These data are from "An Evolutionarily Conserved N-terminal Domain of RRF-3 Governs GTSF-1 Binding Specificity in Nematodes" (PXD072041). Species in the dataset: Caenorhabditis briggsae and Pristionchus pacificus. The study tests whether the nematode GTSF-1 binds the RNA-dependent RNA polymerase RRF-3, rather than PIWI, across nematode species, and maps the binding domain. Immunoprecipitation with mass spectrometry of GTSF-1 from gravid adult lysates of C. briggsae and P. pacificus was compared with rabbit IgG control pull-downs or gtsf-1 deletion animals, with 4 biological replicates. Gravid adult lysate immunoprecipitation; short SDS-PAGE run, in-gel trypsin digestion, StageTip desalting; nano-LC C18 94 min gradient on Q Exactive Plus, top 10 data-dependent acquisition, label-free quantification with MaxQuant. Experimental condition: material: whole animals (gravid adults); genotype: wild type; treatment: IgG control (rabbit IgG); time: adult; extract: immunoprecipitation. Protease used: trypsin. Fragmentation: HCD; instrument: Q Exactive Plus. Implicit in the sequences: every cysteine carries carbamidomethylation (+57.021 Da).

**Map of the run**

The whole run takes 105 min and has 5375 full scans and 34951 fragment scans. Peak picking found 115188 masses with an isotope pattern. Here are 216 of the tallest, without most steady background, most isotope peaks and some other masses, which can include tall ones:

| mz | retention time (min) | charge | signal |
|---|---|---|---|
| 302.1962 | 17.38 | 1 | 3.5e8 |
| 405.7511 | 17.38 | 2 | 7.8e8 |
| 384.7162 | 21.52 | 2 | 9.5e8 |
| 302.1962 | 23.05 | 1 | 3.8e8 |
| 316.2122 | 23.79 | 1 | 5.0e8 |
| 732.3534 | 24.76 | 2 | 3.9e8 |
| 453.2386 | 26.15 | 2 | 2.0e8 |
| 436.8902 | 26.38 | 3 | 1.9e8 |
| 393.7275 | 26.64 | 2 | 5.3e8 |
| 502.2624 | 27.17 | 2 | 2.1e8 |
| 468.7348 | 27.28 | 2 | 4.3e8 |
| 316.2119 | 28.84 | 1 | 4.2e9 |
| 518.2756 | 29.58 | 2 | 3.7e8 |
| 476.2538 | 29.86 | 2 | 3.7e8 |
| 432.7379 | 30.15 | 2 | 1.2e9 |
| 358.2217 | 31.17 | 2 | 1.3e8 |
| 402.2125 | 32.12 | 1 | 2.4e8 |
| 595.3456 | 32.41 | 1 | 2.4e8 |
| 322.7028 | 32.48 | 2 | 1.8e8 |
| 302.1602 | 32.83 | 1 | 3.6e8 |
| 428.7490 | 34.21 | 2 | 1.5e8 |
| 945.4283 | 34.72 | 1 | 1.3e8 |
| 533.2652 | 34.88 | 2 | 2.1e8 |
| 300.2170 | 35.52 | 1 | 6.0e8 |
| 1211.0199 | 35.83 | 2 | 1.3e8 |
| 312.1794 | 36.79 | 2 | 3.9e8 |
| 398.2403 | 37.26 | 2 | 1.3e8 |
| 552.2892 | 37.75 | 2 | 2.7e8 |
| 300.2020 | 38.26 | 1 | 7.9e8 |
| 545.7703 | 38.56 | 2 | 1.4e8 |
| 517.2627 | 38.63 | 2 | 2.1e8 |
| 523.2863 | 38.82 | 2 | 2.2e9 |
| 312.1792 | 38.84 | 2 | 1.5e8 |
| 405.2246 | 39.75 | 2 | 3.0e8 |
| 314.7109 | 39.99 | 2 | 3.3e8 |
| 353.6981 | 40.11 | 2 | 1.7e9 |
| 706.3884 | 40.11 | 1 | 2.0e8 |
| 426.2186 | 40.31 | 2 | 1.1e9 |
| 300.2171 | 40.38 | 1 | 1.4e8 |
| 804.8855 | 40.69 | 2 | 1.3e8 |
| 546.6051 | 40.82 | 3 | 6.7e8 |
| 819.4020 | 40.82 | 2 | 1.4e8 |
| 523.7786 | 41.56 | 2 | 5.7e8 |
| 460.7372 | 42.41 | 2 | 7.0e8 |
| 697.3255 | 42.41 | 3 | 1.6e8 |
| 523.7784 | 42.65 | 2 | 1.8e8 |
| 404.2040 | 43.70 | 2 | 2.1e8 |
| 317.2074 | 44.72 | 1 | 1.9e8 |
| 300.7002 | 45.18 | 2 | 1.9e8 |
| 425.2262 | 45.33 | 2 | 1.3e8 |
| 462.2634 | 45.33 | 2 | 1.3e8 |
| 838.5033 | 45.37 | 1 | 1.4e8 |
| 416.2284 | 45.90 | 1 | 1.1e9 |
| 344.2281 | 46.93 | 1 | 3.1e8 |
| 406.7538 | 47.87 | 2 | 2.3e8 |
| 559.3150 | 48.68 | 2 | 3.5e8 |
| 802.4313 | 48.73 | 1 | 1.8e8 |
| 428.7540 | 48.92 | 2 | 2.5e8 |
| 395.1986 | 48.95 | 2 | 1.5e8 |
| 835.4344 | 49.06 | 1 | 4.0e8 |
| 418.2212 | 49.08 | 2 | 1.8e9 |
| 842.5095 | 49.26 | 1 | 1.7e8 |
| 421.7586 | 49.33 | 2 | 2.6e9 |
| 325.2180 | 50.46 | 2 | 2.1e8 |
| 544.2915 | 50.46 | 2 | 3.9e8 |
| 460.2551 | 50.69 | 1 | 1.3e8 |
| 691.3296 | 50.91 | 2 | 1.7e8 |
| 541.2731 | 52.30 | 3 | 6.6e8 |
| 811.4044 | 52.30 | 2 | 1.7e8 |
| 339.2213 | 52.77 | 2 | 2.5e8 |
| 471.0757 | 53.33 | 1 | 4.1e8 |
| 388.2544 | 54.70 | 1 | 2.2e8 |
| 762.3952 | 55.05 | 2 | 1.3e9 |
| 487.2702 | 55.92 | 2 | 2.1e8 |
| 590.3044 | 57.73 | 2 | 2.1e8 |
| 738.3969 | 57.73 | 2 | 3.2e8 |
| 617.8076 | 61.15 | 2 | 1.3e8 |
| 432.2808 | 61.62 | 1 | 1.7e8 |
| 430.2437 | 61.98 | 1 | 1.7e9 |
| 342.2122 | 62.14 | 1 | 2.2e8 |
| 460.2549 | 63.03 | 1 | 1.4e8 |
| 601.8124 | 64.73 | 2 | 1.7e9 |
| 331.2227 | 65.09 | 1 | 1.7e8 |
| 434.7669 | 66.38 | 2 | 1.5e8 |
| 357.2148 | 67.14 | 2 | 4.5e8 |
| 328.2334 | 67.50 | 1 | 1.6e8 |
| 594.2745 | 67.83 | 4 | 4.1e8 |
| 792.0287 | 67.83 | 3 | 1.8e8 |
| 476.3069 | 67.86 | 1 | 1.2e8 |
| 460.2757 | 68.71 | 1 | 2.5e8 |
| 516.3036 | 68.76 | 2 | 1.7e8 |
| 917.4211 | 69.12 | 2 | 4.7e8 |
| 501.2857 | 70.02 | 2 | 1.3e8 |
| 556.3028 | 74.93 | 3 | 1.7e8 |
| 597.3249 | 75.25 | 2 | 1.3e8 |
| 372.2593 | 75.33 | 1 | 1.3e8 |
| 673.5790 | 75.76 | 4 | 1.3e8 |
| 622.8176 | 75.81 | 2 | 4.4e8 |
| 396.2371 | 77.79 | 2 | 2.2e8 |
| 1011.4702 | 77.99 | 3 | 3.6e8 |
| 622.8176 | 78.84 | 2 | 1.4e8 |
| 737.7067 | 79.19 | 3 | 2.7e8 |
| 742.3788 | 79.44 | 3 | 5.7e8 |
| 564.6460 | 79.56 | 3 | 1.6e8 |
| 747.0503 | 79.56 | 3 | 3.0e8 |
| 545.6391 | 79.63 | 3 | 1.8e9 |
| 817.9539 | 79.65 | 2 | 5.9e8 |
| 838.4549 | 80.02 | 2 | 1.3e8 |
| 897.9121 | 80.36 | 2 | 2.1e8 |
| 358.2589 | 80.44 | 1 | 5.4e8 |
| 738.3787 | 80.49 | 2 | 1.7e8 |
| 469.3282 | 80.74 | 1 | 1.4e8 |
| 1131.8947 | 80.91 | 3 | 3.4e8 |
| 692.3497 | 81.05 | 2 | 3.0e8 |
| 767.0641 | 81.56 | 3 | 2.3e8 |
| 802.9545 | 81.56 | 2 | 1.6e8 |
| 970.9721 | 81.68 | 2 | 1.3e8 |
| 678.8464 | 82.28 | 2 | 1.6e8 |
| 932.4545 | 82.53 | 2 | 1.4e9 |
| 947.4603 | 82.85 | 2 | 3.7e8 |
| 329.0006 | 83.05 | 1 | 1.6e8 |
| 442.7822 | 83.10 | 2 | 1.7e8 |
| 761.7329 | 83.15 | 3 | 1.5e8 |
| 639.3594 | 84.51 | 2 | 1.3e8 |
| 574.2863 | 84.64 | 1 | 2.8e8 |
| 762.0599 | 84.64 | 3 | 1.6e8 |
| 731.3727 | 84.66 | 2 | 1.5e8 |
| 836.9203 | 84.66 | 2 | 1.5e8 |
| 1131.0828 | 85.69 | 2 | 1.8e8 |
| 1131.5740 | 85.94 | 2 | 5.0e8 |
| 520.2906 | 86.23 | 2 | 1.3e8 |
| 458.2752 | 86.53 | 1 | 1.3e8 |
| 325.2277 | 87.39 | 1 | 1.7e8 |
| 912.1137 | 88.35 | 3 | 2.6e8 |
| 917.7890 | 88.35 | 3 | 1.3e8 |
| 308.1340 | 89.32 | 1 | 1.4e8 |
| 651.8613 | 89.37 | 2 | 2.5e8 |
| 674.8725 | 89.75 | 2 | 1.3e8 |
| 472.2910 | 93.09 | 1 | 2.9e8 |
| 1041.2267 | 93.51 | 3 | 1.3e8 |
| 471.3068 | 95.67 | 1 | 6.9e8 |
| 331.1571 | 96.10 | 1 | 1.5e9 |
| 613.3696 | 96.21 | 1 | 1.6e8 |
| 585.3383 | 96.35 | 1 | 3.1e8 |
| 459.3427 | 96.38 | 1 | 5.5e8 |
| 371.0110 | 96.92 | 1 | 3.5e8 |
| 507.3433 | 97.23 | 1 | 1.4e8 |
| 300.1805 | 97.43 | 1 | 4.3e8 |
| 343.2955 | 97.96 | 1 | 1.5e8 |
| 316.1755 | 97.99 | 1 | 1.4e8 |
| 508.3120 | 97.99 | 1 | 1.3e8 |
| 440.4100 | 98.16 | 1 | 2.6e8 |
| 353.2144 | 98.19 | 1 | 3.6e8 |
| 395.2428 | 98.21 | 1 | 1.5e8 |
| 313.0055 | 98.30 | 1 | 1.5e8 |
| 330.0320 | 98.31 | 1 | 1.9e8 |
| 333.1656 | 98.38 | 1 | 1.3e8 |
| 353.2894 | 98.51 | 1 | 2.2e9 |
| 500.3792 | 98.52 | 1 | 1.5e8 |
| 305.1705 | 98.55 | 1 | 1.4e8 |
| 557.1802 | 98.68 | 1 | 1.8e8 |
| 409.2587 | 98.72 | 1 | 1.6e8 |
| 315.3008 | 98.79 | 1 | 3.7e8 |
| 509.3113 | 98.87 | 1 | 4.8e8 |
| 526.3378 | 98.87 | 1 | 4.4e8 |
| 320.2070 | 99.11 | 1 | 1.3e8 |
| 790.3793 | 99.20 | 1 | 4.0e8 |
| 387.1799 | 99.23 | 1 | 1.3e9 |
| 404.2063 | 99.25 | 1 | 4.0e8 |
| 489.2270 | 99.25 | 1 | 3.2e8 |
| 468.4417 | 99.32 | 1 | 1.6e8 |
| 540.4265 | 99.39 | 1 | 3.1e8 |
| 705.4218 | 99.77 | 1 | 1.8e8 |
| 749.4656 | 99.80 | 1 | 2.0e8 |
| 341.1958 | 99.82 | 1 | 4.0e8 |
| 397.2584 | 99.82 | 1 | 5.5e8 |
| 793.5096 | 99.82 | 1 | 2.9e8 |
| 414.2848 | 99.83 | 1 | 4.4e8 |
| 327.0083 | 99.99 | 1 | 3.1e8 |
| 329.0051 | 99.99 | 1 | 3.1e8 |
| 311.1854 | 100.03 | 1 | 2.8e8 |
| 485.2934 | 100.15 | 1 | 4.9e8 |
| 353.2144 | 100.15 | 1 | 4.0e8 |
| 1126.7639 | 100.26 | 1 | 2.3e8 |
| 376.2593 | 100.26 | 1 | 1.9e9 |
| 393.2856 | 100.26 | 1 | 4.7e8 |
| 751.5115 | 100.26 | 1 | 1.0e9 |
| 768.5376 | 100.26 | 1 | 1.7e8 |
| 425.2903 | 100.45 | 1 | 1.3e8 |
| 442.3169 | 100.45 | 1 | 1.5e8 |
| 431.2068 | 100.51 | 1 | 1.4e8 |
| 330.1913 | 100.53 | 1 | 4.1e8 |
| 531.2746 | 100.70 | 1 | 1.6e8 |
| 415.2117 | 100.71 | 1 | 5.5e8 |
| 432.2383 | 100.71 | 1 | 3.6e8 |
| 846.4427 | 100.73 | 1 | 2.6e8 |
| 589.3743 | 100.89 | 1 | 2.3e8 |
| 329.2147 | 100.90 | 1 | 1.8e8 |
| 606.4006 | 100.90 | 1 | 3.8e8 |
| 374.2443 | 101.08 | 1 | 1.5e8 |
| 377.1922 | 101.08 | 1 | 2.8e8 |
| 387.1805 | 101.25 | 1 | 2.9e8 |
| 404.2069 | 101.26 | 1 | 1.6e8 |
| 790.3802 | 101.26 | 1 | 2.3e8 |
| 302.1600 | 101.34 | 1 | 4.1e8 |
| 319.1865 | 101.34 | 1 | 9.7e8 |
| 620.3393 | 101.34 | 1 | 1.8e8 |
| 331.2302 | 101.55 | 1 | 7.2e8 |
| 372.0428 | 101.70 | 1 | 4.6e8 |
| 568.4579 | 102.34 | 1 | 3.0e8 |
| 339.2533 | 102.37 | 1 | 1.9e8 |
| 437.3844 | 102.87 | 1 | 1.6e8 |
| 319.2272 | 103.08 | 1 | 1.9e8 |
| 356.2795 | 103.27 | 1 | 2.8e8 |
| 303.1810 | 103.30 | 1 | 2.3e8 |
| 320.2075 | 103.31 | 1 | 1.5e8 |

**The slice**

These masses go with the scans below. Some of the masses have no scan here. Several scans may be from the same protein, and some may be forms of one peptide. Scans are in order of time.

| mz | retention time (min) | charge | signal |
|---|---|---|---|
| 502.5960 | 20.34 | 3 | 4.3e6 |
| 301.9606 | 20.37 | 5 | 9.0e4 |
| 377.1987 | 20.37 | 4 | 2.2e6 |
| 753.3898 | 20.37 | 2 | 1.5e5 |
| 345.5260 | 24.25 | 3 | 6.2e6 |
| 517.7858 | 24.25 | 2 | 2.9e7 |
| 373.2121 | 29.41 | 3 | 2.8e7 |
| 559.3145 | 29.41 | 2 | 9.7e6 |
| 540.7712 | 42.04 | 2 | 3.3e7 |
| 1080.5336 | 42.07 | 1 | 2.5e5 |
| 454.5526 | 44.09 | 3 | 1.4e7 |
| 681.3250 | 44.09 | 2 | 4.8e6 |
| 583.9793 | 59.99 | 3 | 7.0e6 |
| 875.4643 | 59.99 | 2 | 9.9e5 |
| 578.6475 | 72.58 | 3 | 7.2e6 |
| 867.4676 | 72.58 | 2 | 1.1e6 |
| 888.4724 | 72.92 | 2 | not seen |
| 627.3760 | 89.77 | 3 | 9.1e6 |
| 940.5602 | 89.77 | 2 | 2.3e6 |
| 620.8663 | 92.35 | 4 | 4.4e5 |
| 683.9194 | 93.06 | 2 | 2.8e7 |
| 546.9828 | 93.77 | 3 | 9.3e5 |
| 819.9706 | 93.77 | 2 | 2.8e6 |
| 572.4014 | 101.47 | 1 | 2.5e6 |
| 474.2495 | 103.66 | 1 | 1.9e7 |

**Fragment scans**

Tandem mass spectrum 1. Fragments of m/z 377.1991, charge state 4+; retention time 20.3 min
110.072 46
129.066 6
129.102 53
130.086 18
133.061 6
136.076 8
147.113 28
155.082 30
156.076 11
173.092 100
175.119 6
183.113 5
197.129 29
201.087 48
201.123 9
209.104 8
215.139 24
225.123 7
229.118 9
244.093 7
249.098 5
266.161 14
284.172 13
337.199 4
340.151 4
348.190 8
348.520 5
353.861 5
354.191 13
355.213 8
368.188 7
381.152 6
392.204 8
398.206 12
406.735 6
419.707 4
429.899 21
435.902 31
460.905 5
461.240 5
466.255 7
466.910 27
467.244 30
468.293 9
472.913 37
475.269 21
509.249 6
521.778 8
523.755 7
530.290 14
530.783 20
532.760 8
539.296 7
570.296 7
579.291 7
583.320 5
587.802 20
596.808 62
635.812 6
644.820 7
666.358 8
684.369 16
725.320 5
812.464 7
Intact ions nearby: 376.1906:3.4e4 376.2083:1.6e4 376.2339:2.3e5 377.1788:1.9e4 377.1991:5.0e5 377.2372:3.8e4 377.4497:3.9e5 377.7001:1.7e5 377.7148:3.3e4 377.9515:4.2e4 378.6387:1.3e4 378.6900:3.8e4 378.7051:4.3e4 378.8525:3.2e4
What each peak is: y1 = 147.113 | y2 = 284.172 | y3 = 355.213 | y4 = 468.293 | y5 = 583.320 | y6 = 684.369 | y7 = 812.464 | y7++ = 406.735 | y8++ = 475.269 | y9++ = 539.296 | y10++ = 596.808 | y10+++ = 398.206 | y11+++ = 435.902 | b2 = 201.087 | y1-H2O = 129.102 | y1-NH3 = 130.086 | y2-H2O = 266.161 | y3-H2O = 337.199 | y6-H2O = 666.358 | y8-H2O++ = 466.255 | y9-H2O++ = 530.290 | y9-NH3++ = 530.783 | y10-H2O++ = 587.802 | a2 = 173.092 | internal ID-CO = 201.123 | internal AH = 209.104 | internal ID = 229.118 | internal DQ = 244.093 | internal DQH = 381.152 | internal DQHK = 509.249 | H immonium = 110.072
Suggested sequence: AEIDQHKTDLAHK, probability 0.99
From: Uncharacterized protein (WBGene00098367, A0A2A6C6W1, Pristionchus pacificus)

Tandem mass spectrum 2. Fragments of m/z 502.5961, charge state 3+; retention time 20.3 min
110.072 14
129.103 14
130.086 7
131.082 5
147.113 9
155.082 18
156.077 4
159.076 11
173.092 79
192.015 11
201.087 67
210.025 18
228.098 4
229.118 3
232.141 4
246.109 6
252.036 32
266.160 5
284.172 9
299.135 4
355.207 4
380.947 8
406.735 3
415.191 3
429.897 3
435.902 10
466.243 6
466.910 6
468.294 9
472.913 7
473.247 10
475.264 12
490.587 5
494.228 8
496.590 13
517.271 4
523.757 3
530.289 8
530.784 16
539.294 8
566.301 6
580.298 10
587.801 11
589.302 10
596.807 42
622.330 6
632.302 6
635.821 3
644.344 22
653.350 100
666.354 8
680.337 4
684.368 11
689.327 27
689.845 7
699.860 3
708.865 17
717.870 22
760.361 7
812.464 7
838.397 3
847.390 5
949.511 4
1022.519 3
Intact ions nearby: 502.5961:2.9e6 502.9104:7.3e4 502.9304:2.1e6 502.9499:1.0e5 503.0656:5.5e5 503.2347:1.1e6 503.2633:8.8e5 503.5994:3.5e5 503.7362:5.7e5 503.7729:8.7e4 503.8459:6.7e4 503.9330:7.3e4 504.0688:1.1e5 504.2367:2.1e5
The same neutral mass as scan 1, at another charge and at about the same time. Shared peaks include that scan's y4, y6, y7, y7++, y8++, y9++, y10++ and y11+++.
What each peak is: y1 = 147.113 | y2 = 284.172 | y3 = 355.207 | y4 = 468.294 | y6 = 684.368 | y7 = 812.464 | y7++ = 406.735 | y8++ = 475.264 | y9++ = 539.294 | y10++ = 596.807 | y11++ = 653.350 | y11+++ = 435.902 | y12++ = 717.870 | b2 = 201.087 | b12++ = 680.337 | y1-H2O = 129.103 | y1-NH3 = 130.086 | y2-H2O = 266.160 | y6-H2O = 666.354 | y9-H2O++ = 530.289 | y9-NH3++ = 530.784 | y10-H2O++ = 587.801 | y11-H2O++ = 644.344 | y12-H2O++ = 708.865 | a2 = 173.092 | p-H2O+++ = 496.590 | internal ID = 229.118 | H immonium = 110.072
Suggested sequence: AEIDQHKTDLAHK, probability 0.99
From: Uncharacterized protein (WBGene00098367, A0A2A6C6W1, Pristionchus pacificus)

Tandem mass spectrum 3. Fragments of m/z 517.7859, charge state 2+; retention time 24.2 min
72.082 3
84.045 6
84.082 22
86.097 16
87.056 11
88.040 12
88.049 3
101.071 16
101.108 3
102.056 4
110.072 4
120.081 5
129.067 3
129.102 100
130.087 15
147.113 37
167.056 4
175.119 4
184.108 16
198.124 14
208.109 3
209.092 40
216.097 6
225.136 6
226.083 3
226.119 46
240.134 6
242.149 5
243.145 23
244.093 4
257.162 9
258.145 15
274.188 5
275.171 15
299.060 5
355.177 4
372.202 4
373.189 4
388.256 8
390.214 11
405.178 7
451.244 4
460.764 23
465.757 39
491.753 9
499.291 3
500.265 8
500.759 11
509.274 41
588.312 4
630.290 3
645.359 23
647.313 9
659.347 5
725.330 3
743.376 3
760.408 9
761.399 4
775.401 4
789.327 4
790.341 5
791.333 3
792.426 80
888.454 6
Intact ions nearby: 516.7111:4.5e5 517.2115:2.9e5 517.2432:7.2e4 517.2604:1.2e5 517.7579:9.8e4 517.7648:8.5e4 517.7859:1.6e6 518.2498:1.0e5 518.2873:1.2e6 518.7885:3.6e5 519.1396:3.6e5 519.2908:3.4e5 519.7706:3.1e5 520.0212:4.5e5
What each peak is: y1 = 147.113 | y2 = 275.171 | y3 = 388.256 | y5 = 645.359 | y6 = 792.426 | y7++ = 460.764 | b2 = 243.145 | b3 = 390.214 | b5 = 647.313 | b7 = 888.454 | y1-H2O = 129.102 | y1-NH3 = 130.087 | y2-H2O = 257.162 | y2-NH3 = 258.145 | y4-NH3 = 499.291 | y6-NH3 = 775.401 | b2-H2O = 225.136 | b2-NH3 = 226.119 | b3-H2O = 372.202 | b3-NH3 = 373.189 | b5-NH3 = 630.290 | b6-NH3 = 743.376 | a1 = 87.056 | p-NH3++ = 509.274 | internal QI = 242.149 | internal FEQ = 405.178 | E-H2O immonium = 84.045 | K-NH3 immonium = 84.082 | L/I immonium = 86.097 | Q immonium = 101.071 | K immonium = 101.108 | E immonium = 102.056 | F immonium = 120.081
Suggested sequence: NKFEQIQK, probability 0.99
From: Uncharacterized protein (WBGene00098367, A0A2A6C6W1, Pristionchus pacificus)

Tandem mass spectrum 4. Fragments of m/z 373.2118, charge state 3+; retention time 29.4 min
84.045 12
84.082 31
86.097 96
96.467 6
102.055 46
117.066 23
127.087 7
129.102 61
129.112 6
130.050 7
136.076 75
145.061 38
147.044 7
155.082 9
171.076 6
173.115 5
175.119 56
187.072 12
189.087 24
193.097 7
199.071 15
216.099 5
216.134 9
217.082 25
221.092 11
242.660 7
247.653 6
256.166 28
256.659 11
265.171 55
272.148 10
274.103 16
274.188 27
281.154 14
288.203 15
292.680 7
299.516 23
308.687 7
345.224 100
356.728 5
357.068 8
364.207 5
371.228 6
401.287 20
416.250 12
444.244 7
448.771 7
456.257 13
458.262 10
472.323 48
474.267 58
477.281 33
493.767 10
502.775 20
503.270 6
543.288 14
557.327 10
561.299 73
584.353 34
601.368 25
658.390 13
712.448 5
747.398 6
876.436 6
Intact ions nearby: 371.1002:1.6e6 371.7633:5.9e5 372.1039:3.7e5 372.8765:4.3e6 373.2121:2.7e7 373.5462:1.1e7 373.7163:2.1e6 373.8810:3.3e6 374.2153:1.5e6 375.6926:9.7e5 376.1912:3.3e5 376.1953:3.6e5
What each peak is: y1 = 175.119 | y2 = 274.188 | y3 = 345.224 | y3++ = 173.115 | y4 = 474.267 | y5 = 561.299 | y5++ = 281.154 | y7 = 747.398 | y8 = 876.436 | y9++ = 502.775 | b3 = 371.228 | b4 = 458.262 | b5 = 557.327 | y4-H2O = 456.257 | y5-H2O = 543.288 | y5-H2O++ = 272.148 | y9-H2O++ = 493.767 | internal KESV = 444.244 | E-H2O immonium = 84.045 | K-NH3 immonium = 84.082 | L/I immonium = 86.097 | E immonium = 102.055
Suggested sequence: IKESVSEAVR, probability 0.99
From: Uncharacterized protein (WBGene00098367, A0A2A6C6W1, Pristionchus pacificus)

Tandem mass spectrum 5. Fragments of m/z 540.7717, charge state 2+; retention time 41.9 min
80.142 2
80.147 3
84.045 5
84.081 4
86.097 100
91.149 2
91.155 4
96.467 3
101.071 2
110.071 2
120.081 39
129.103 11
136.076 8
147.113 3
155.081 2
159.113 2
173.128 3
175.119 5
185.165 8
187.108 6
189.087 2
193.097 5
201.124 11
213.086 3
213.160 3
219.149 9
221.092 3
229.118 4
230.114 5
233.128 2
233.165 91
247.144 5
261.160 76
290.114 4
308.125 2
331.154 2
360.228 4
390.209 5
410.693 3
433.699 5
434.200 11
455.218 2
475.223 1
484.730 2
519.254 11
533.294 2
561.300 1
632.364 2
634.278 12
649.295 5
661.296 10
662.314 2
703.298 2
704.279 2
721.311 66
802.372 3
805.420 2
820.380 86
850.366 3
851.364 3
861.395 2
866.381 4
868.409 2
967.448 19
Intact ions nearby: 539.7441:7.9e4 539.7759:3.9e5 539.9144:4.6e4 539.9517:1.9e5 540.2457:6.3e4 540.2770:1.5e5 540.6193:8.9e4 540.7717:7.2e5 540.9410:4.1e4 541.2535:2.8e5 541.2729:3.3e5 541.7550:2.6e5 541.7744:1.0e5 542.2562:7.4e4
What each peak is: y1 = 175.119 | y3 = 390.209 | y4 = 519.254 | y5 = 634.278 | y6 = 721.311 | y7 = 820.380 | y7++ = 410.693 | y8 = 967.448 | b2 = 261.160 | b3 = 360.228 | y6-H2O = 703.298 | y6-NH3 = 704.279 | y7-H2O = 802.372 | y8-H2O++ = 475.223 | a2 = 233.165 | internal VS-CO = 159.113 | internal VS = 187.108 | internal FV-CO = 219.149 | internal FV = 247.144 | E-H2O immonium = 84.045 | L/I immonium = 86.097 | F immonium = 120.081
Suggested sequence: IFVSDETNR, probability 0.99
From: Uncharacterized protein (WBGene00098367, A0A2A6C6W1, Pristionchus pacificus)

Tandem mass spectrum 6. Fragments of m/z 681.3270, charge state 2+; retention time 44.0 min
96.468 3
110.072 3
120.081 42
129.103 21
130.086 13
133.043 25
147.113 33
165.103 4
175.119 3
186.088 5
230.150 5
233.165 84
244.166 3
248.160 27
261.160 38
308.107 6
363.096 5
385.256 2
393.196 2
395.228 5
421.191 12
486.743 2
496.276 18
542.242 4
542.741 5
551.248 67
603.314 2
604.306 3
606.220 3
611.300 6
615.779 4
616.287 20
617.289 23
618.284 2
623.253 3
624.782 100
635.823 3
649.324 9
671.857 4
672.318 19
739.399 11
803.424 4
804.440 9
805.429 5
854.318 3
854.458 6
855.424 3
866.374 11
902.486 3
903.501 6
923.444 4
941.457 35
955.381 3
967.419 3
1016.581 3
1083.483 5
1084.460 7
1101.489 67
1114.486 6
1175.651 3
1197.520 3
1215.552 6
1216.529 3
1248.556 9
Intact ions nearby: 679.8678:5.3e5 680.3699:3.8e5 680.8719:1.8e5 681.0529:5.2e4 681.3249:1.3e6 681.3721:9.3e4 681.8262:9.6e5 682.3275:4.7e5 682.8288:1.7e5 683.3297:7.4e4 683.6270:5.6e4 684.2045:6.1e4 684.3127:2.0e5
What each peak is: y1 = 147.113 | y2 = 248.160 | y3 = 395.228 | y4 = 496.276 | y5 = 611.300 | y6 = 739.399 | y8 = 941.457 | y9 = 1101.489 | y9++ = 551.248 | y10 = 1248.556 | y10++ = 624.782 | b2 = 261.160 | b3 = 421.191 | b5 = 623.253 | b7 = 866.374 | b8 = 967.419 | b9 = 1114.486 | y1-H2O = 129.103 | y1-NH3 = 130.086 | y2-H2O = 230.150 | y8-H2O = 923.444 | y9-H2O = 1083.483 | y9-NH3 = 1084.460 | y9-H2O++ = 542.242 | y10-H2O++ = 615.779 | b10-H2O = 1197.520 | a2 = 233.165 | a3 = 393.196 | p-H2O++ = 672.318 | internal FC = 308.107 | internal CSD = 363.096 | F immonium = 120.081 | C(cam) immonium = 133.043 | y9-H2O++ M+1 = 542.741
Suggested sequence: IFCSDKDTFTK, probability 0.99
From: Uncharacterized protein (WBGene00098367, A0A2A6C6W1, Pristionchus pacificus)

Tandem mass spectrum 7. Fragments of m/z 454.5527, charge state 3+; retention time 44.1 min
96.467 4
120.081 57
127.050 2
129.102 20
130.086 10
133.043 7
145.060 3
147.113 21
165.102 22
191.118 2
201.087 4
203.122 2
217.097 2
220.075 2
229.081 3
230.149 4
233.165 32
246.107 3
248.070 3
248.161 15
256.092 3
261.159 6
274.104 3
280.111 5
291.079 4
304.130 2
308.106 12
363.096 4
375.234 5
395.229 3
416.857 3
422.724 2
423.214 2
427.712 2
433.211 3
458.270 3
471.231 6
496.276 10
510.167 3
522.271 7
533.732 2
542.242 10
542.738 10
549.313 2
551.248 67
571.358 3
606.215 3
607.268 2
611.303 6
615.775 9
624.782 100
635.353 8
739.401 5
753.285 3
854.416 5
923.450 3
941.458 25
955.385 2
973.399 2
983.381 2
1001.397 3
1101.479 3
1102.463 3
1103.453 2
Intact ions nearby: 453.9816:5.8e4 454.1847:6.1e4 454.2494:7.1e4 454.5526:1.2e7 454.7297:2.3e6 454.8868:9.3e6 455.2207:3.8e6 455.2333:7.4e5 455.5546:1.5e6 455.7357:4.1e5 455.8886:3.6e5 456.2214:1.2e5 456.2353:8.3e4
The same neutral mass as scan 6, at another charge and at about the same time. Recurring here: that scan's y3, y4, y5, y6, y8, y9, y9++ and y10++.
What each peak is: y1 = 147.113 | y2 = 248.161 | y3 = 395.229 | y4 = 496.276 | y5 = 611.303 | y6 = 739.401 | y7++ = 427.712 | y8 = 941.458 | y8++ = 471.231 | y9 = 1101.479 | y9++ = 551.248 | y10++ = 624.782 | y10+++ = 416.857 | b2 = 261.159 | y1-H2O = 129.102 | y1-NH3 = 130.086 | y2-H2O = 230.149 | y8-H2O = 923.450 | y9-H2O++ = 542.242 | y9-NH3++ = 542.738 | y10-H2O++ = 615.775 | a2 = 233.165 | internal CS-CO = 220.075 | internal CS = 248.070 | internal FC-CO = 280.111 | internal FC = 308.106 | internal CSD = 363.096 | internal FCSD = 510.167 | F immonium = 120.081 | C(cam) immonium = 133.043
Suggested sequence: IFCSDKDTFTK, probability 0.99
From: Uncharacterized protein (WBGene00098367, A0A2A6C6W1, Pristionchus pacificus)

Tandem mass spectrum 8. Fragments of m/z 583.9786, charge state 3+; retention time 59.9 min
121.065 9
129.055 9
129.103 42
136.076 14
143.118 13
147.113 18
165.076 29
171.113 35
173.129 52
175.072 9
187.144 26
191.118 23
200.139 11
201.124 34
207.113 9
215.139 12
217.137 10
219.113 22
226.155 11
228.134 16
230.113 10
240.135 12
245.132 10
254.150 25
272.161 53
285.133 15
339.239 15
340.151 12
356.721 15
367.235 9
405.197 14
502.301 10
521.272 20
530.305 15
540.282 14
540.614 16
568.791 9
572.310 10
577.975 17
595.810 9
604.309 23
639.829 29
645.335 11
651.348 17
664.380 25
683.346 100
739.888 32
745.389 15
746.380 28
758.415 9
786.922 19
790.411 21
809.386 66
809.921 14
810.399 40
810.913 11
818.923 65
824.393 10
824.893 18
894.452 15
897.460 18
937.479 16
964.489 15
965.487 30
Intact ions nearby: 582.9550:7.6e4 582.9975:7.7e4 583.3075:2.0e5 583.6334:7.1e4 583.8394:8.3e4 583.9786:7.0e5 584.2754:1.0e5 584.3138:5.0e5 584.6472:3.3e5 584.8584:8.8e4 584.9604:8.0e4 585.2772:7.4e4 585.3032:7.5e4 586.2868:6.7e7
What each peak is: y1 = 147.113 | y7 = 809.386 | y7++ = 405.197 | y8 = 937.479 | y10++ = 568.791 | y11++ = 604.309 | y12++ = 639.829 | y13++ = 683.346 | y14++ = 739.888 | y15++ = 790.411 | y16++ = 818.923 | b2 = 171.113 | b3 = 272.161 | y1-H2O = 129.103 | y7-CH4SO = 745.389 | y11-CH4SO++ = 572.310 | y13-CH4SO++ = 651.348 | y15-CH4SO++ = 758.415 | y16-CH4SO++ = 786.922 | y16-H2O++ = 809.921 | b3-H2O = 254.150 | b4-H2O = 367.235 | a2 = 143.118 | p-H2O+++ = 577.975 | internal TL-CO = 187.144 | internal TL = 215.139 | internal KP = 226.155 | internal SAA = 230.113
Suggested sequence: IGTLSAAAQKPFGDM(+15.99)VK, probability 0.99
From: Uncharacterized protein (WBGene00098367, A0A2A6C6W1, Pristionchus pacificus)
Another precursor seems to contribute: SIAFTDGAVAGR/2 at m/z 582.81, with b2 = 201.124 | y6 = 530.305 | y7 = 645.335 | y8 = 746.380 | y10 = 964.489

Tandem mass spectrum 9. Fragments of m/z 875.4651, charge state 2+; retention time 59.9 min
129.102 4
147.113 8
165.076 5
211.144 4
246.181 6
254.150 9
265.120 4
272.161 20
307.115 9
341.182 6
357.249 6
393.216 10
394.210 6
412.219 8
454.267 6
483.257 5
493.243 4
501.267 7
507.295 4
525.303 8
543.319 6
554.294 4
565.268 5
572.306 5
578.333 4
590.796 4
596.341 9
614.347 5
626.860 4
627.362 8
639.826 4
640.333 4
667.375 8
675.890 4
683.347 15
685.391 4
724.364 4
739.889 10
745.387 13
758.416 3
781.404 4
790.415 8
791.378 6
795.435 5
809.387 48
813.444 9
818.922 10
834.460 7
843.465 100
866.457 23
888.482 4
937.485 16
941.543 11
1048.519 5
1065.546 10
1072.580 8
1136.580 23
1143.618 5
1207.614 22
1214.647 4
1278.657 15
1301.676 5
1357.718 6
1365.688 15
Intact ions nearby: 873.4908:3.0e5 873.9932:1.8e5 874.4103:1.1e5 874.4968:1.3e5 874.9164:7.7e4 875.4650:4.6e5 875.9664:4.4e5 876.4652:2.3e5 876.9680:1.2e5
Same neutral mass as scan 8, at another charge and at about the same time. The peaks in common include scan 8's y1, y7, y8, y12++, y13++, y14++, y15++ and y16++.
What each peak is: y1 = 147.113 | y2 = 246.181 | y3 = 393.216 | y5 = 565.268 | y7 = 809.387 | y8 = 937.485 | y9 = 1065.546 | y10 = 1136.580 | y11 = 1207.614 | y12 = 1278.657 | y12++ = 639.826 | y13 = 1365.688 | y13++ = 683.347 | y14++ = 739.889 | y15++ = 790.415 | y16++ = 818.922 | b3 = 272.161 | b6 = 543.319 | b7 = 614.347 | b8 = 685.391 | b9 = 813.444 | b10 = 941.543 | b14 = 1357.718 | y1-H2O = 129.102 | y5-CH4SO = 501.267 | y7-CH4SO = 745.387 | y7-H2O = 791.378 | y9-NH3 = 1048.519 | y10-CH4SO = 1072.580 | y11-CH4SO = 1143.618 | y12-CH4SO = 1214.647 | y15-CH4SO++ = 758.416 | y15-H2O++ = 781.404 | b3-H2O = 254.150 | b5-H2O = 454.267 | b6-H2O = 525.303 | b7-H2O = 596.341 | b8-H2O = 667.375 | b9-H2O = 795.435 | p-CH4SO++ = 843.465 | p-H2O++ = 866.457 | y12++ M+1 = 640.333
Suggested sequence: IGTLSAAAQKPFGDM(+15.99)VK, probability 0.99
From: Uncharacterized protein (WBGene00098367, A0A2A6C6W1, Pristionchus pacificus)

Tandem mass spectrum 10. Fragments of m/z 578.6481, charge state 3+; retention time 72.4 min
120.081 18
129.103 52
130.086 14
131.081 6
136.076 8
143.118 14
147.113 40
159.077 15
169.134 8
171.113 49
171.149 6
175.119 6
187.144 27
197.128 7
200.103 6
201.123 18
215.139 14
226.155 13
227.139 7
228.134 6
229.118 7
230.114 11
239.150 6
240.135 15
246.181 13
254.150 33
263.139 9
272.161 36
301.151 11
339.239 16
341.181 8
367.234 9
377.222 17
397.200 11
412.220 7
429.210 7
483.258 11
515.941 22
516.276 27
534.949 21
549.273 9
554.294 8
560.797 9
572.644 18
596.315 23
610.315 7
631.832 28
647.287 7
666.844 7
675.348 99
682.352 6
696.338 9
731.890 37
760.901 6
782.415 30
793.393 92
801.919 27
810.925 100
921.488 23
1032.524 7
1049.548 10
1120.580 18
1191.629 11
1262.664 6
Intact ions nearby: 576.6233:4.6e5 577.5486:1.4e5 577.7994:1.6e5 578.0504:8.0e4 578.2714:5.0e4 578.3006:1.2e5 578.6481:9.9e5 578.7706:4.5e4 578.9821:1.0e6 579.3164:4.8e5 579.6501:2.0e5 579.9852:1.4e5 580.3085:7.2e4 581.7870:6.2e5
Against scan 8, the neutral mass is about 15.99 Da lighter. Recurring here: scan 8's b2, b3 and y1. Shifted by that mass, divided by the ion's charge: that scan's y7 to 793.393, y7++ to 397.200, y8 to 921.488, y10++ to 560.797, y11++ to 596.315.
What each peak is: y1 = 147.113 | y2 = 246.181 | y3 = 377.222 | y5 = 549.273 | y6 = 696.338 | y7 = 793.393 | y7++ = 397.200 | y8 = 921.488 | y9 = 1049.548 | y10 = 1120.580 | y10++ = 560.797 | y11 = 1191.629 | y11++ = 596.315 | y12 = 1262.664 | y12++ = 631.832 | y13++ = 675.348 | y14++ = 731.890 | y15++ = 782.415 | y16++ = 810.925 | b2 = 171.113 | b3 = 272.161 | y1-H2O = 129.103 | y1-NH3 = 130.086 | y9-NH3 = 1032.524 | y9-H2O++ = 516.276 | y16-H2O++ = 801.919 | b3-H2O = 254.150 | b4-H2O = 367.234 | a2 = 143.118 | p-H2O+++ = 572.644 | internal GT-CO = 131.081 | internal GT = 159.077 | internal TL-CO = 187.144 | internal TL-H2O = 197.128 | internal AQ = 200.103 | internal LS = 201.123 | internal TL = 215.139 | internal KP = 226.155 | internal SAA = 230.114 | internal SAAA = 301.151 | internal PFGDMV = 647.287 | F immonium = 120.081
Suggested sequence: IGTLSAAAQKPFGDMVK, probability 0.99
From: Uncharacterized protein (WBGene00098367, A0A2A6C6W1, Pristionchus pacificus)

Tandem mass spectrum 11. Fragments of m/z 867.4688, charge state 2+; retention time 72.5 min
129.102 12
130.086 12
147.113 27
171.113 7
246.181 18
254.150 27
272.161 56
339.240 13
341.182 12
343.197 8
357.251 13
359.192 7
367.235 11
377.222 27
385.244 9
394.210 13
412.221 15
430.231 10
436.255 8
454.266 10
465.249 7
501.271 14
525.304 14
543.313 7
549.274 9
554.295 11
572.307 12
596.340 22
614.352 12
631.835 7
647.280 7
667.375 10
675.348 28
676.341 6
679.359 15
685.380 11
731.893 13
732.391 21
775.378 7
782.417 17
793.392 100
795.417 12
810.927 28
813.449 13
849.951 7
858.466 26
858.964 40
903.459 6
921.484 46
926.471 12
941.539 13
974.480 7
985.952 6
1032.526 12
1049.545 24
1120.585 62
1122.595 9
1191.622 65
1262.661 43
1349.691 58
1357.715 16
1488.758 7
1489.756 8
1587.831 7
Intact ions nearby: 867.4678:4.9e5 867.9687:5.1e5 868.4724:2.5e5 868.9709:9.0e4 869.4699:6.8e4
Same neutral mass as scan 10, at another charge and at about the same time. Recurring here: that scan's y10, y11, y12, y12++, y13++, y14++, y15++ and y16++.
What each peak is: y1 = 147.113 | y2 = 246.181 | y3 = 377.222 | y5 = 549.274 | y7 = 793.392 | y8 = 921.484 | y9 = 1049.545 | y10 = 1120.585 | y11 = 1191.622 | y12 = 1262.661 | y12++ = 631.835 | y13 = 1349.691 | y13++ = 675.348 | y14++ = 731.893 | y15++ = 782.417 | y16++ = 810.927 | b2 = 171.113 | b3 = 272.161 | b4 = 385.244 | b6 = 543.313 | b7 = 614.352 | b8 = 685.380 | b9 = 813.449 | b10 = 941.539 | b14 = 1357.715 | b14++ = 679.359 | b15 = 1488.758 | b16 = 1587.831 | y1-H2O = 129.102 | y1-NH3 = 130.086 | y7-H2O = 775.378 | y9-NH3 = 1032.526 | b3-H2O = 254.150 | b4-H2O = 367.235 | b5-H2O = 454.266 | b6-H2O = 525.304 | b7-H2O = 596.340 | b8-H2O = 667.375 | a4 = 357.251 | p-H2O++ = 858.466 | p-NH3++ = 858.964 | internal LSAA = 343.197 | internal GTLS = 359.192 | y14++ M+1 = 732.391 | b15 M+1 = 1489.756
Suggested sequence: IGTLSAAAQKPFGDMVK, probability 0.99
From: Uncharacterized protein (WBGene00098367, A0A2A6C6W1, Pristionchus pacificus)

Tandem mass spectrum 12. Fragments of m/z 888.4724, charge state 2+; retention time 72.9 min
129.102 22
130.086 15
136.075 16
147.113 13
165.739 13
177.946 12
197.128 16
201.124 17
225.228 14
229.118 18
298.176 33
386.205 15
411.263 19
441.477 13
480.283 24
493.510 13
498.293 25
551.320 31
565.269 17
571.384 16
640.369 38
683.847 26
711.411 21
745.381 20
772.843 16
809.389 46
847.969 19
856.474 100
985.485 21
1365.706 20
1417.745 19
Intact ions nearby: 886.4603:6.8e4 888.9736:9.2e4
Relative to scan 9, the neutral mass is about 26.01 Da heavier. The peaks in common include scan 9's y1, y5, y7 and y13. Moved by the same mass: scan 9's b3 to 298.176, b7 to 640.369, b8 to 711.411.
What each peak is: y1 = 147.113 | y5 = 565.269 | y7 = 809.389 | y13 = 1365.706 | b2 = 197.128 | b3 = 298.176 | b4 = 411.263 | b5 = 498.293 | b7 = 640.369 | b8 = 711.411 | y1-H2O = 129.102 | y1-NH3 = 130.086 | b5-H2O = 480.283 | b6-H2O = 551.320 | b14-NH3++ = 683.847 | p-CH4SO++ = 856.474 | internal LS = 201.124
Suggested sequence: (+26.02)-IGTLSAAAQKPFGDM(+15.99)VK, probability 0.85 or (+26.02)-IGTLSAAAQKP(+15.99)FGDMVK, probability 0.05
The site of the modification is ambiguous.
From: Uncharacterized protein (WBGene00098367, A0A2A6C6W1, Pristionchus pacificus)

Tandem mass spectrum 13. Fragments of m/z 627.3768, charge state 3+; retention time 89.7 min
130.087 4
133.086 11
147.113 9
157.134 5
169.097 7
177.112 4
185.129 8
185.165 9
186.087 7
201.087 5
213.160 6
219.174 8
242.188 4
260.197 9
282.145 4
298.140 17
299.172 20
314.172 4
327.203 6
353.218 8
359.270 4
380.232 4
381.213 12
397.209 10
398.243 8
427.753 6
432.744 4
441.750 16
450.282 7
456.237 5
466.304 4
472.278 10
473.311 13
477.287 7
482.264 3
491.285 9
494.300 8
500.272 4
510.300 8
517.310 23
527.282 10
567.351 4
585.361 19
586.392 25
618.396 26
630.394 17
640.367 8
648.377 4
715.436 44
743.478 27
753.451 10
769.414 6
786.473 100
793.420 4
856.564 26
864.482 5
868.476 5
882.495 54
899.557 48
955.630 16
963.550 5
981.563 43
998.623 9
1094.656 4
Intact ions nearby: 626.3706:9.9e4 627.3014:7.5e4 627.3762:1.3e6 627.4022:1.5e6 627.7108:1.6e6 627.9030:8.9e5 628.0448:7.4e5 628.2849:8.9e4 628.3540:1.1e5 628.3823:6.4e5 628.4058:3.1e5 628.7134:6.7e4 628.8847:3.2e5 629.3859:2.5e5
What each peak is: y1 = 147.113 | y2 = 260.197 | y4 = 473.311 | y5 = 586.392 | y6 = 715.436 | y7 = 786.473 | y8 = 899.557 | y8++ = 450.282 | y9 = 998.623 | y12++ = 648.377 | b2 = 242.188 | b4 = 472.278 | b5 = 585.361 | b7 = 753.451 | b8 = 882.495 | b8++ = 441.750 | b9 = 981.563 | b9++ = 491.285 | b10 = 1094.656 | y1-NH3 = 130.087 | b3-H2O = 353.218 | b3-H2O++ = 177.112 | b5-H2O = 567.351 | b8-H2O = 864.482 | b8-H2O++ = 432.744 | b9-H2O = 963.550 | internal LA-CO = 157.134 | internal PA = 169.097 | internal LA = 185.129 | internal VL-CO = 185.165 | internal AE = 201.087 | internal VL = 213.160 | internal PAE = 298.140 | internal LAE = 314.172 | internal INV = 327.203 | internal PAEV = 397.209
Suggested sequence: IKETLPAEVLAEINVLK, probability 0.99
From: Uncharacterized protein (WBGene00098367, A0A2A6C6W1, Pristionchus pacificus)
Another precursor seems to contribute: QGLVILLGTLAR/2 at m/z 627.40, with b2 = 186.087 | b3 = 299.172 | b4 = 398.243 | y5 = 517.310 | y6 = 630.394 | y7 = 743.478 | y8 = 856.564 | y9 = 955.630

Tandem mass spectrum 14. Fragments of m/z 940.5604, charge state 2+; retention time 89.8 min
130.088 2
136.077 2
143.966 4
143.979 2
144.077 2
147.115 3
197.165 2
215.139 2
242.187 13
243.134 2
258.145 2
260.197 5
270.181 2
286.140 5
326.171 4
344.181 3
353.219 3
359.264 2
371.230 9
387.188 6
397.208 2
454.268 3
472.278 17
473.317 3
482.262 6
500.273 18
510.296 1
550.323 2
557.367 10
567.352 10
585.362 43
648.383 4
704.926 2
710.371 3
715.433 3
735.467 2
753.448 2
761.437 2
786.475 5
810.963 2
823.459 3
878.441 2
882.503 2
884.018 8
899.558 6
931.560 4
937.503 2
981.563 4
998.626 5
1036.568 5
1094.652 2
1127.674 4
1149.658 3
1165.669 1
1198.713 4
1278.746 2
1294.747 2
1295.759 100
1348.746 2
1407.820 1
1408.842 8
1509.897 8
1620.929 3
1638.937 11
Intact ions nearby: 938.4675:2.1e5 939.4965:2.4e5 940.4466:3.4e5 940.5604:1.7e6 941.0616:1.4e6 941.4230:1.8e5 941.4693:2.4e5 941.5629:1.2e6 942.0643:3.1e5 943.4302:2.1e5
The same neutral mass as scan 13, at another charge and at about the same time. Shared peaks include that scan's y1, y2, y4, y6, y7, y8, y9 and y12++.
What each peak is: y1 = 147.115 | y2 = 260.197 | y3 = 359.264 | y4 = 473.317 | y6 = 715.433 | y7 = 786.475 | y8 = 899.558 | y9 = 998.626 | y10 = 1127.674 | y11 = 1198.713 | y12 = 1295.759 | y12++ = 648.383 | y13 = 1408.842 | y13++ = 704.926 | y14 = 1509.897 | y15 = 1638.937 | y16++ = 884.018 | b2 = 242.187 | b3 = 371.230 | b4 = 472.278 | b5 = 585.362 | b7 = 753.448 | b8 = 882.503 | b9 = 981.563 | b10 = 1094.652 | b11 = 1165.669 | b12 = 1294.747 | b13 = 1407.820 | b14++ = 761.437 | b15 = 1620.929 | b15++ = 810.963 | y1-NH3 = 130.088 | y12-NH3 = 1278.746 | b3-H2O = 353.219 | b4-H2O = 454.268 | b5-H2O = 567.352 | a5 = 557.367 | p-H2O++ = 931.560 | internal TL = 215.139 | internal EI = 243.134 | internal KE = 258.145 | internal ETL-H2O = 326.171 | internal ETL = 344.181 | internal PAEV = 397.208 | internal PAEVL = 510.296
Suggested sequence: IKETLPAEVLAEINVLK, probability 0.99
From: Uncharacterized protein (WBGene00098367, A0A2A6C6W1, Pristionchus pacificus)

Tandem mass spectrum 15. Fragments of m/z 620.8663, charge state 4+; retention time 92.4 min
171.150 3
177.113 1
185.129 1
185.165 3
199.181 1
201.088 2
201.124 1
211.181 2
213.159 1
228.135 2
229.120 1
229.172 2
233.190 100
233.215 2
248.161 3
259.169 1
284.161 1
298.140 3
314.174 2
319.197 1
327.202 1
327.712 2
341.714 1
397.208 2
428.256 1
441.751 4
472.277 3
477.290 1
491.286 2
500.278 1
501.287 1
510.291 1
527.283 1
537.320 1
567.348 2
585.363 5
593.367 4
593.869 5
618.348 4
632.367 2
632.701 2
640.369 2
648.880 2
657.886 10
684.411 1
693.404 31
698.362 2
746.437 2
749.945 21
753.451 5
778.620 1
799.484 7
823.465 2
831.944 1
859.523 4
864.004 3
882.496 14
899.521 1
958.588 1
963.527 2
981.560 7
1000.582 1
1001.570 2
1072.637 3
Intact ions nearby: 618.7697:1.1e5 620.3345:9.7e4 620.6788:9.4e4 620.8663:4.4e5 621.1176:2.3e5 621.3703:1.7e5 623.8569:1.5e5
What each peak is: y2 = 248.161 | y3 = 319.197 | y6 = 618.348 | y7 = 746.437 | y8 = 859.523 | y9 = 958.588 | y10 = 1072.637 | y11++ = 593.367 | y12++ = 657.886 | y13++ = 693.404 | y14++ = 749.945 | y15++ = 799.484 | y16++ = 864.004 | y17++ = 899.521 | y18+++ = 632.367 | b4 = 472.277 | b5 = 585.363 | b6++ = 341.714 | b7 = 753.451 | b8 = 882.496 | b8++ = 441.751 | b9 = 981.560 | b9++ = 491.286 | y12-H2O++ = 648.880 | b3-H2O++ = 177.113 | b5-H2O = 567.348 | internal LA = 185.129 | internal VL-CO = 185.165 | internal AE = 201.088 | internal EV-CO = 201.124 | internal VL = 213.159 | internal IN = 228.135 | internal EV = 229.120 | internal PAE = 298.140 | internal LAE = 314.174 | internal INV = 327.202 | internal PAEV = 397.208 | internal PAEVL = 510.291 | y11++ M+1 = 593.869 | y18+++ M+1 = 632.701
Suggested sequence: IKETLPAEVLAEINVLKGEIATK as its M+1 isotope, probability 0.99
From: Uncharacterized protein (WBGene00098367, A0A2A6C6W1, Pristionchus pacificus)

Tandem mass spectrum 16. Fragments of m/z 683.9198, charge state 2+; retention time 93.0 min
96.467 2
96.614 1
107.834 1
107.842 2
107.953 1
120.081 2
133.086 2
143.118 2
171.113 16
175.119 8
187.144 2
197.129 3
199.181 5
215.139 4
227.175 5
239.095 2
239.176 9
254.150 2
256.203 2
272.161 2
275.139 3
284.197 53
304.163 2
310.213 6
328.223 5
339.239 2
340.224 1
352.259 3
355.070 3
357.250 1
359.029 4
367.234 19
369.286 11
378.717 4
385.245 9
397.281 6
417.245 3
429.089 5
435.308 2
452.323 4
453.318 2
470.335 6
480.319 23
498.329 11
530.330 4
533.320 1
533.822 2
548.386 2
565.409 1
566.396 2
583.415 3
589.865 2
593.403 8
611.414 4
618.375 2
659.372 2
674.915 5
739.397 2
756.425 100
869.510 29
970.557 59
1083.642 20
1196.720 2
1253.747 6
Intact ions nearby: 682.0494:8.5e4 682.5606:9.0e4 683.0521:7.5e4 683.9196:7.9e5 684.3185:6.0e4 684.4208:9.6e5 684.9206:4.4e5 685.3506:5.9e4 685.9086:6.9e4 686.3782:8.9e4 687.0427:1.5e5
What each peak is: y1 = 175.119 | y2 = 304.163 | y3 = 417.245 | y4 = 530.330 | y5 = 659.372 | y6 = 756.425 | y6++ = 378.717 | y7 = 869.510 | y8 = 970.557 | y9 = 1083.642 | y10 = 1196.720 | y11 = 1253.747 | b2 = 171.113 | b3 = 284.197 | b4 = 397.281 | b5 = 498.329 | b6 = 611.414 | y6-NH3 = 739.397 | y9-H2O++ = 533.320 | y10-H2O++ = 589.865 | y11-H2O++ = 618.375 | b5-H2O = 480.319 | b6-H2O = 593.403 | a2 = 143.118 | a3 = 256.203 | a4 = 369.286 | a5 = 470.335 | a6 = 583.415 | p-H2O++ = 674.915 | internal LT-CO = 187.144 | internal LT-H2O = 197.129 | internal LL-CO = 199.181 | internal LT = 215.139 | internal LL = 227.175 | internal LLT-H2O = 310.213 | internal LLT = 328.223 | internal GLLT = 385.245 | y9-H2O++ M+1 = 533.822
Suggested sequence: IGLLTLPEILER, probability 0.99
From: Uncharacterized protein (WBGene00098367, A0A2A6C6W1, Pristionchus pacificus)

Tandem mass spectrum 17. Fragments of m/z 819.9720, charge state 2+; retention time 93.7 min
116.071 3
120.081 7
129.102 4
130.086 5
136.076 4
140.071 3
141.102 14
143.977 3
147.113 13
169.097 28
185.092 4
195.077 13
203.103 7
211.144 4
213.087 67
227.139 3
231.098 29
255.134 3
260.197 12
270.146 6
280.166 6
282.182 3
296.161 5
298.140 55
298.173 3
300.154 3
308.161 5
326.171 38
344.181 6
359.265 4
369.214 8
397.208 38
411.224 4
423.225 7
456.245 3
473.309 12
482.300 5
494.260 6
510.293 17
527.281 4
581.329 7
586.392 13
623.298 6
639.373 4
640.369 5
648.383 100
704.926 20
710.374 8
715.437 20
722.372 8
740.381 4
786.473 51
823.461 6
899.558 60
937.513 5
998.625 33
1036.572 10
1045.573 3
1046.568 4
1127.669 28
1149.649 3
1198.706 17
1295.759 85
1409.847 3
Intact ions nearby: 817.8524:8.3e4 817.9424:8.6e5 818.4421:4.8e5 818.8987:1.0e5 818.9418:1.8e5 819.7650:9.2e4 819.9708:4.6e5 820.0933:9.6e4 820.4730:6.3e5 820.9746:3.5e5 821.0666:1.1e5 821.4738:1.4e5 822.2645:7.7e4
Against scan 14, this peptide measures about 241.18 Da lighter. The peaks in common include that scan's y7, y8, y9, y10, y11, y12, y12++ and y13++. Shifted by that mass: scan 14's b4 to 231.098 (b2 here), b5 to 344.181 (b3 here), b9 to 740.381 (b7 here).
What each peak is: y1 = 147.113 | y2 = 260.197 | y3 = 359.265 | y4 = 473.309 | y5 = 586.392 | y6 = 715.437 | y7 = 786.473 | y8 = 899.558 | y9 = 998.625 | y10 = 1127.669 | y11 = 1198.706 | y12 = 1295.759 | y12++ = 648.383 | y13++ = 704.926 | b2 = 231.098 | b3 = 344.181 | b7 = 740.381 | y1-H2O = 129.102 | y1-NH3 = 130.086 | y12-H2O++ = 639.373 | b2-H2O = 213.087 | b3-H2O = 326.171 | b4-H2O = 423.225 | b5-H2O = 494.260 | b6-H2O = 623.298 | b7-H2O = 722.372 | a2 = 203.103 | internal PA-CO = 141.102 | internal PA = 169.097 | internal LP = 211.144 | internal LPA = 282.182 | internal PAE = 298.140 | internal AEV = 300.154 | internal PAEV = 397.208 | internal LPAE = 411.224 | internal EINV = 456.245 | internal PAEVL = 510.293 | internal PAEVLA = 581.329
Suggested sequence: ETLPAEVLAEINVLK, probability 0.99
From: Uncharacterized protein (WBGene00098367, A0A2A6C6W1, Pristionchus pacificus)

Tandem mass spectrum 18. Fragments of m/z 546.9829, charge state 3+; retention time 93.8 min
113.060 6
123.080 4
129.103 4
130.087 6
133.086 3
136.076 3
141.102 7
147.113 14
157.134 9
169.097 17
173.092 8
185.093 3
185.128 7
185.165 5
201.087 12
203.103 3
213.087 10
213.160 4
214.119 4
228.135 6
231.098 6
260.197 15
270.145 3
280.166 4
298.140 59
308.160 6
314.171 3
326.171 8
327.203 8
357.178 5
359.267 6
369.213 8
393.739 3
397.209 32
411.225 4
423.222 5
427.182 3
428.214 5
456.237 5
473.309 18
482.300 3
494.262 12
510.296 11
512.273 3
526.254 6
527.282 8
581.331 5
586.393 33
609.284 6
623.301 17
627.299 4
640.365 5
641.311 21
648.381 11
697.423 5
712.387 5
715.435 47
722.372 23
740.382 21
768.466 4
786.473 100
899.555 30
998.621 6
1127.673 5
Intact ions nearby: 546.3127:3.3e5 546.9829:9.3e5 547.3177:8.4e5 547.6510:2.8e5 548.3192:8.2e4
Same neutral mass as scan 17, at another charge and at about the same time. Shared peaks include that scan's y4, y5, y6, y7, y8, y9, y10 and y12++.
What each peak is: y1 = 147.113 | y2 = 260.197 | y3 = 359.267 | y4 = 473.309 | y5 = 586.393 | y6 = 715.435 | y7 = 786.473 | y7++ = 393.739 | y8 = 899.555 | y9 = 998.621 | y10 = 1127.673 | y12++ = 648.381 | b2 = 231.098 | b5 = 512.273 | b6 = 641.311 | b7 = 740.382 | y1-H2O = 129.103 | y1-NH3 = 130.087 | y6-H2O = 697.423 | y7-H2O = 768.466 | b2-H2O = 213.087 | b3-H2O = 326.171 | b4-H2O = 423.222 | b5-H2O = 494.262 | b6-H2O = 623.301 | b7-H2O = 722.372 | a2 = 203.103 | a7 = 712.387 | internal PA-CO = 141.102 | internal LA-CO = 157.134 | internal PA = 169.097 | internal AE-CO = 173.092 | internal LA = 185.128 | internal VL-CO = 185.165 | internal AE = 201.087 | internal VL = 213.160 | internal NV = 214.119 | internal IN = 228.135 | internal PAE = 298.140 | internal LAE = 314.171 | internal INV = 327.203 | internal EIN = 357.178 | internal PAEV = 397.209 | internal LPAE = 411.225 | internal AEIN = 428.214 | internal PAEVL = 510.296 | internal PAEVLA = 581.331
Suggested sequence: ETLPAEVLAEINVLK, probability 0.99
From: Uncharacterized protein (WBGene00098367, A0A2A6C6W1, Pristionchus pacificus)

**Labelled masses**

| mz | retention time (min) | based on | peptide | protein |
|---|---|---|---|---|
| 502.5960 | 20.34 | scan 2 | AEIDQHKTDLAHK | Uncharacterized protein (A0A2A6C6W1) |
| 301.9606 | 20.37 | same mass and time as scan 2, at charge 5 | AEIDQHKTDLAHK | Uncharacterized protein (A0A2A6C6W1) |
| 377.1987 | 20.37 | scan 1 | AEIDQHKTDLAHK | Uncharacterized protein (A0A2A6C6W1) |
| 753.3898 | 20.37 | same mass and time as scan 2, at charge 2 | AEIDQHKTDLAHK | Uncharacterized protein (A0A2A6C6W1) |
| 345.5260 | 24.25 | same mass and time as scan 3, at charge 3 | NKFEQIQK | Uncharacterized protein (A0A2A6C6W1) |
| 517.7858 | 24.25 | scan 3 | NKFEQIQK | Uncharacterized protein (A0A2A6C6W1) |
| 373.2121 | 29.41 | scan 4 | IKESVSEAVR | Uncharacterized protein (A0A2A6C6W1) |
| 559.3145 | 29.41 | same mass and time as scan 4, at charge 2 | IKESVSEAVR | Uncharacterized protein (A0A2A6C6W1) |
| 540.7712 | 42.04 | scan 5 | IFVSDETNR | Uncharacterized protein (A0A2A6C6W1) |
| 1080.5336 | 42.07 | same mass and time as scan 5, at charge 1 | IFVSDETNR | Uncharacterized protein (A0A2A6C6W1) |
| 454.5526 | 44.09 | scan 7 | IFCSDKDTFTK | Uncharacterized protein (A0A2A6C6W1) |
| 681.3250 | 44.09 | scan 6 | IFCSDKDTFTK | Uncharacterized protein (A0A2A6C6W1) |
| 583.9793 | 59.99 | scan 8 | IGTLSAAAQKPFGDM(+15.99)VK | Uncharacterized protein (A0A2A6C6W1) |
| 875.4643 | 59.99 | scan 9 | IGTLSAAAQKPFGDM(+15.99)VK | Uncharacterized protein (A0A2A6C6W1) |
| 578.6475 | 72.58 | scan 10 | IGTLSAAAQKPFGDMVK | Uncharacterized protein (A0A2A6C6W1) |
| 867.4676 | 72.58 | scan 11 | IGTLSAAAQKPFGDMVK | Uncharacterized protein (A0A2A6C6W1) |
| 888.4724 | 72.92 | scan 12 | (+26.02)-IGTLSAAAQKPFGDM(+15.99)VK (site uncertain) | Uncharacterized protein (A0A2A6C6W1) |
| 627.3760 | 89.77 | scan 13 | IKETLPAEVLAEINVLK | Uncharacterized protein (A0A2A6C6W1) |
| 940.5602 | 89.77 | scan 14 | IKETLPAEVLAEINVLK | Uncharacterized protein (A0A2A6C6W1) |
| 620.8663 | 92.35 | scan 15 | IKETLPAEVLAEINVLKGEIATK as its M+1 isotope | Uncharacterized protein (A0A2A6C6W1) |
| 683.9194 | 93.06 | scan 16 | IGLLTLPEILER | Uncharacterized protein (A0A2A6C6W1) |
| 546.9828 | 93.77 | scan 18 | ETLPAEVLAEINVLK | Uncharacterized protein (A0A2A6C6W1) |
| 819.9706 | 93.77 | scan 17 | ETLPAEVLAEINVLK | Uncharacterized protein (A0A2A6C6W1) |
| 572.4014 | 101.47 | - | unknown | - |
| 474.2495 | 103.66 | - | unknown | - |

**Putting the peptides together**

- Scans 1, 2, 3, 4, 5, 6, 7, 8, 9, 10, 11, 12, 13, 14, 15, 16, 17 and 18: 10 peptides of Uncharacterized protein (WBGene00098367, A0A2A6C6W1, Pristionchus pacificus). These scans cover residues 1706-1716, 1723-1757 and 1776-1832 of its 1862 residues.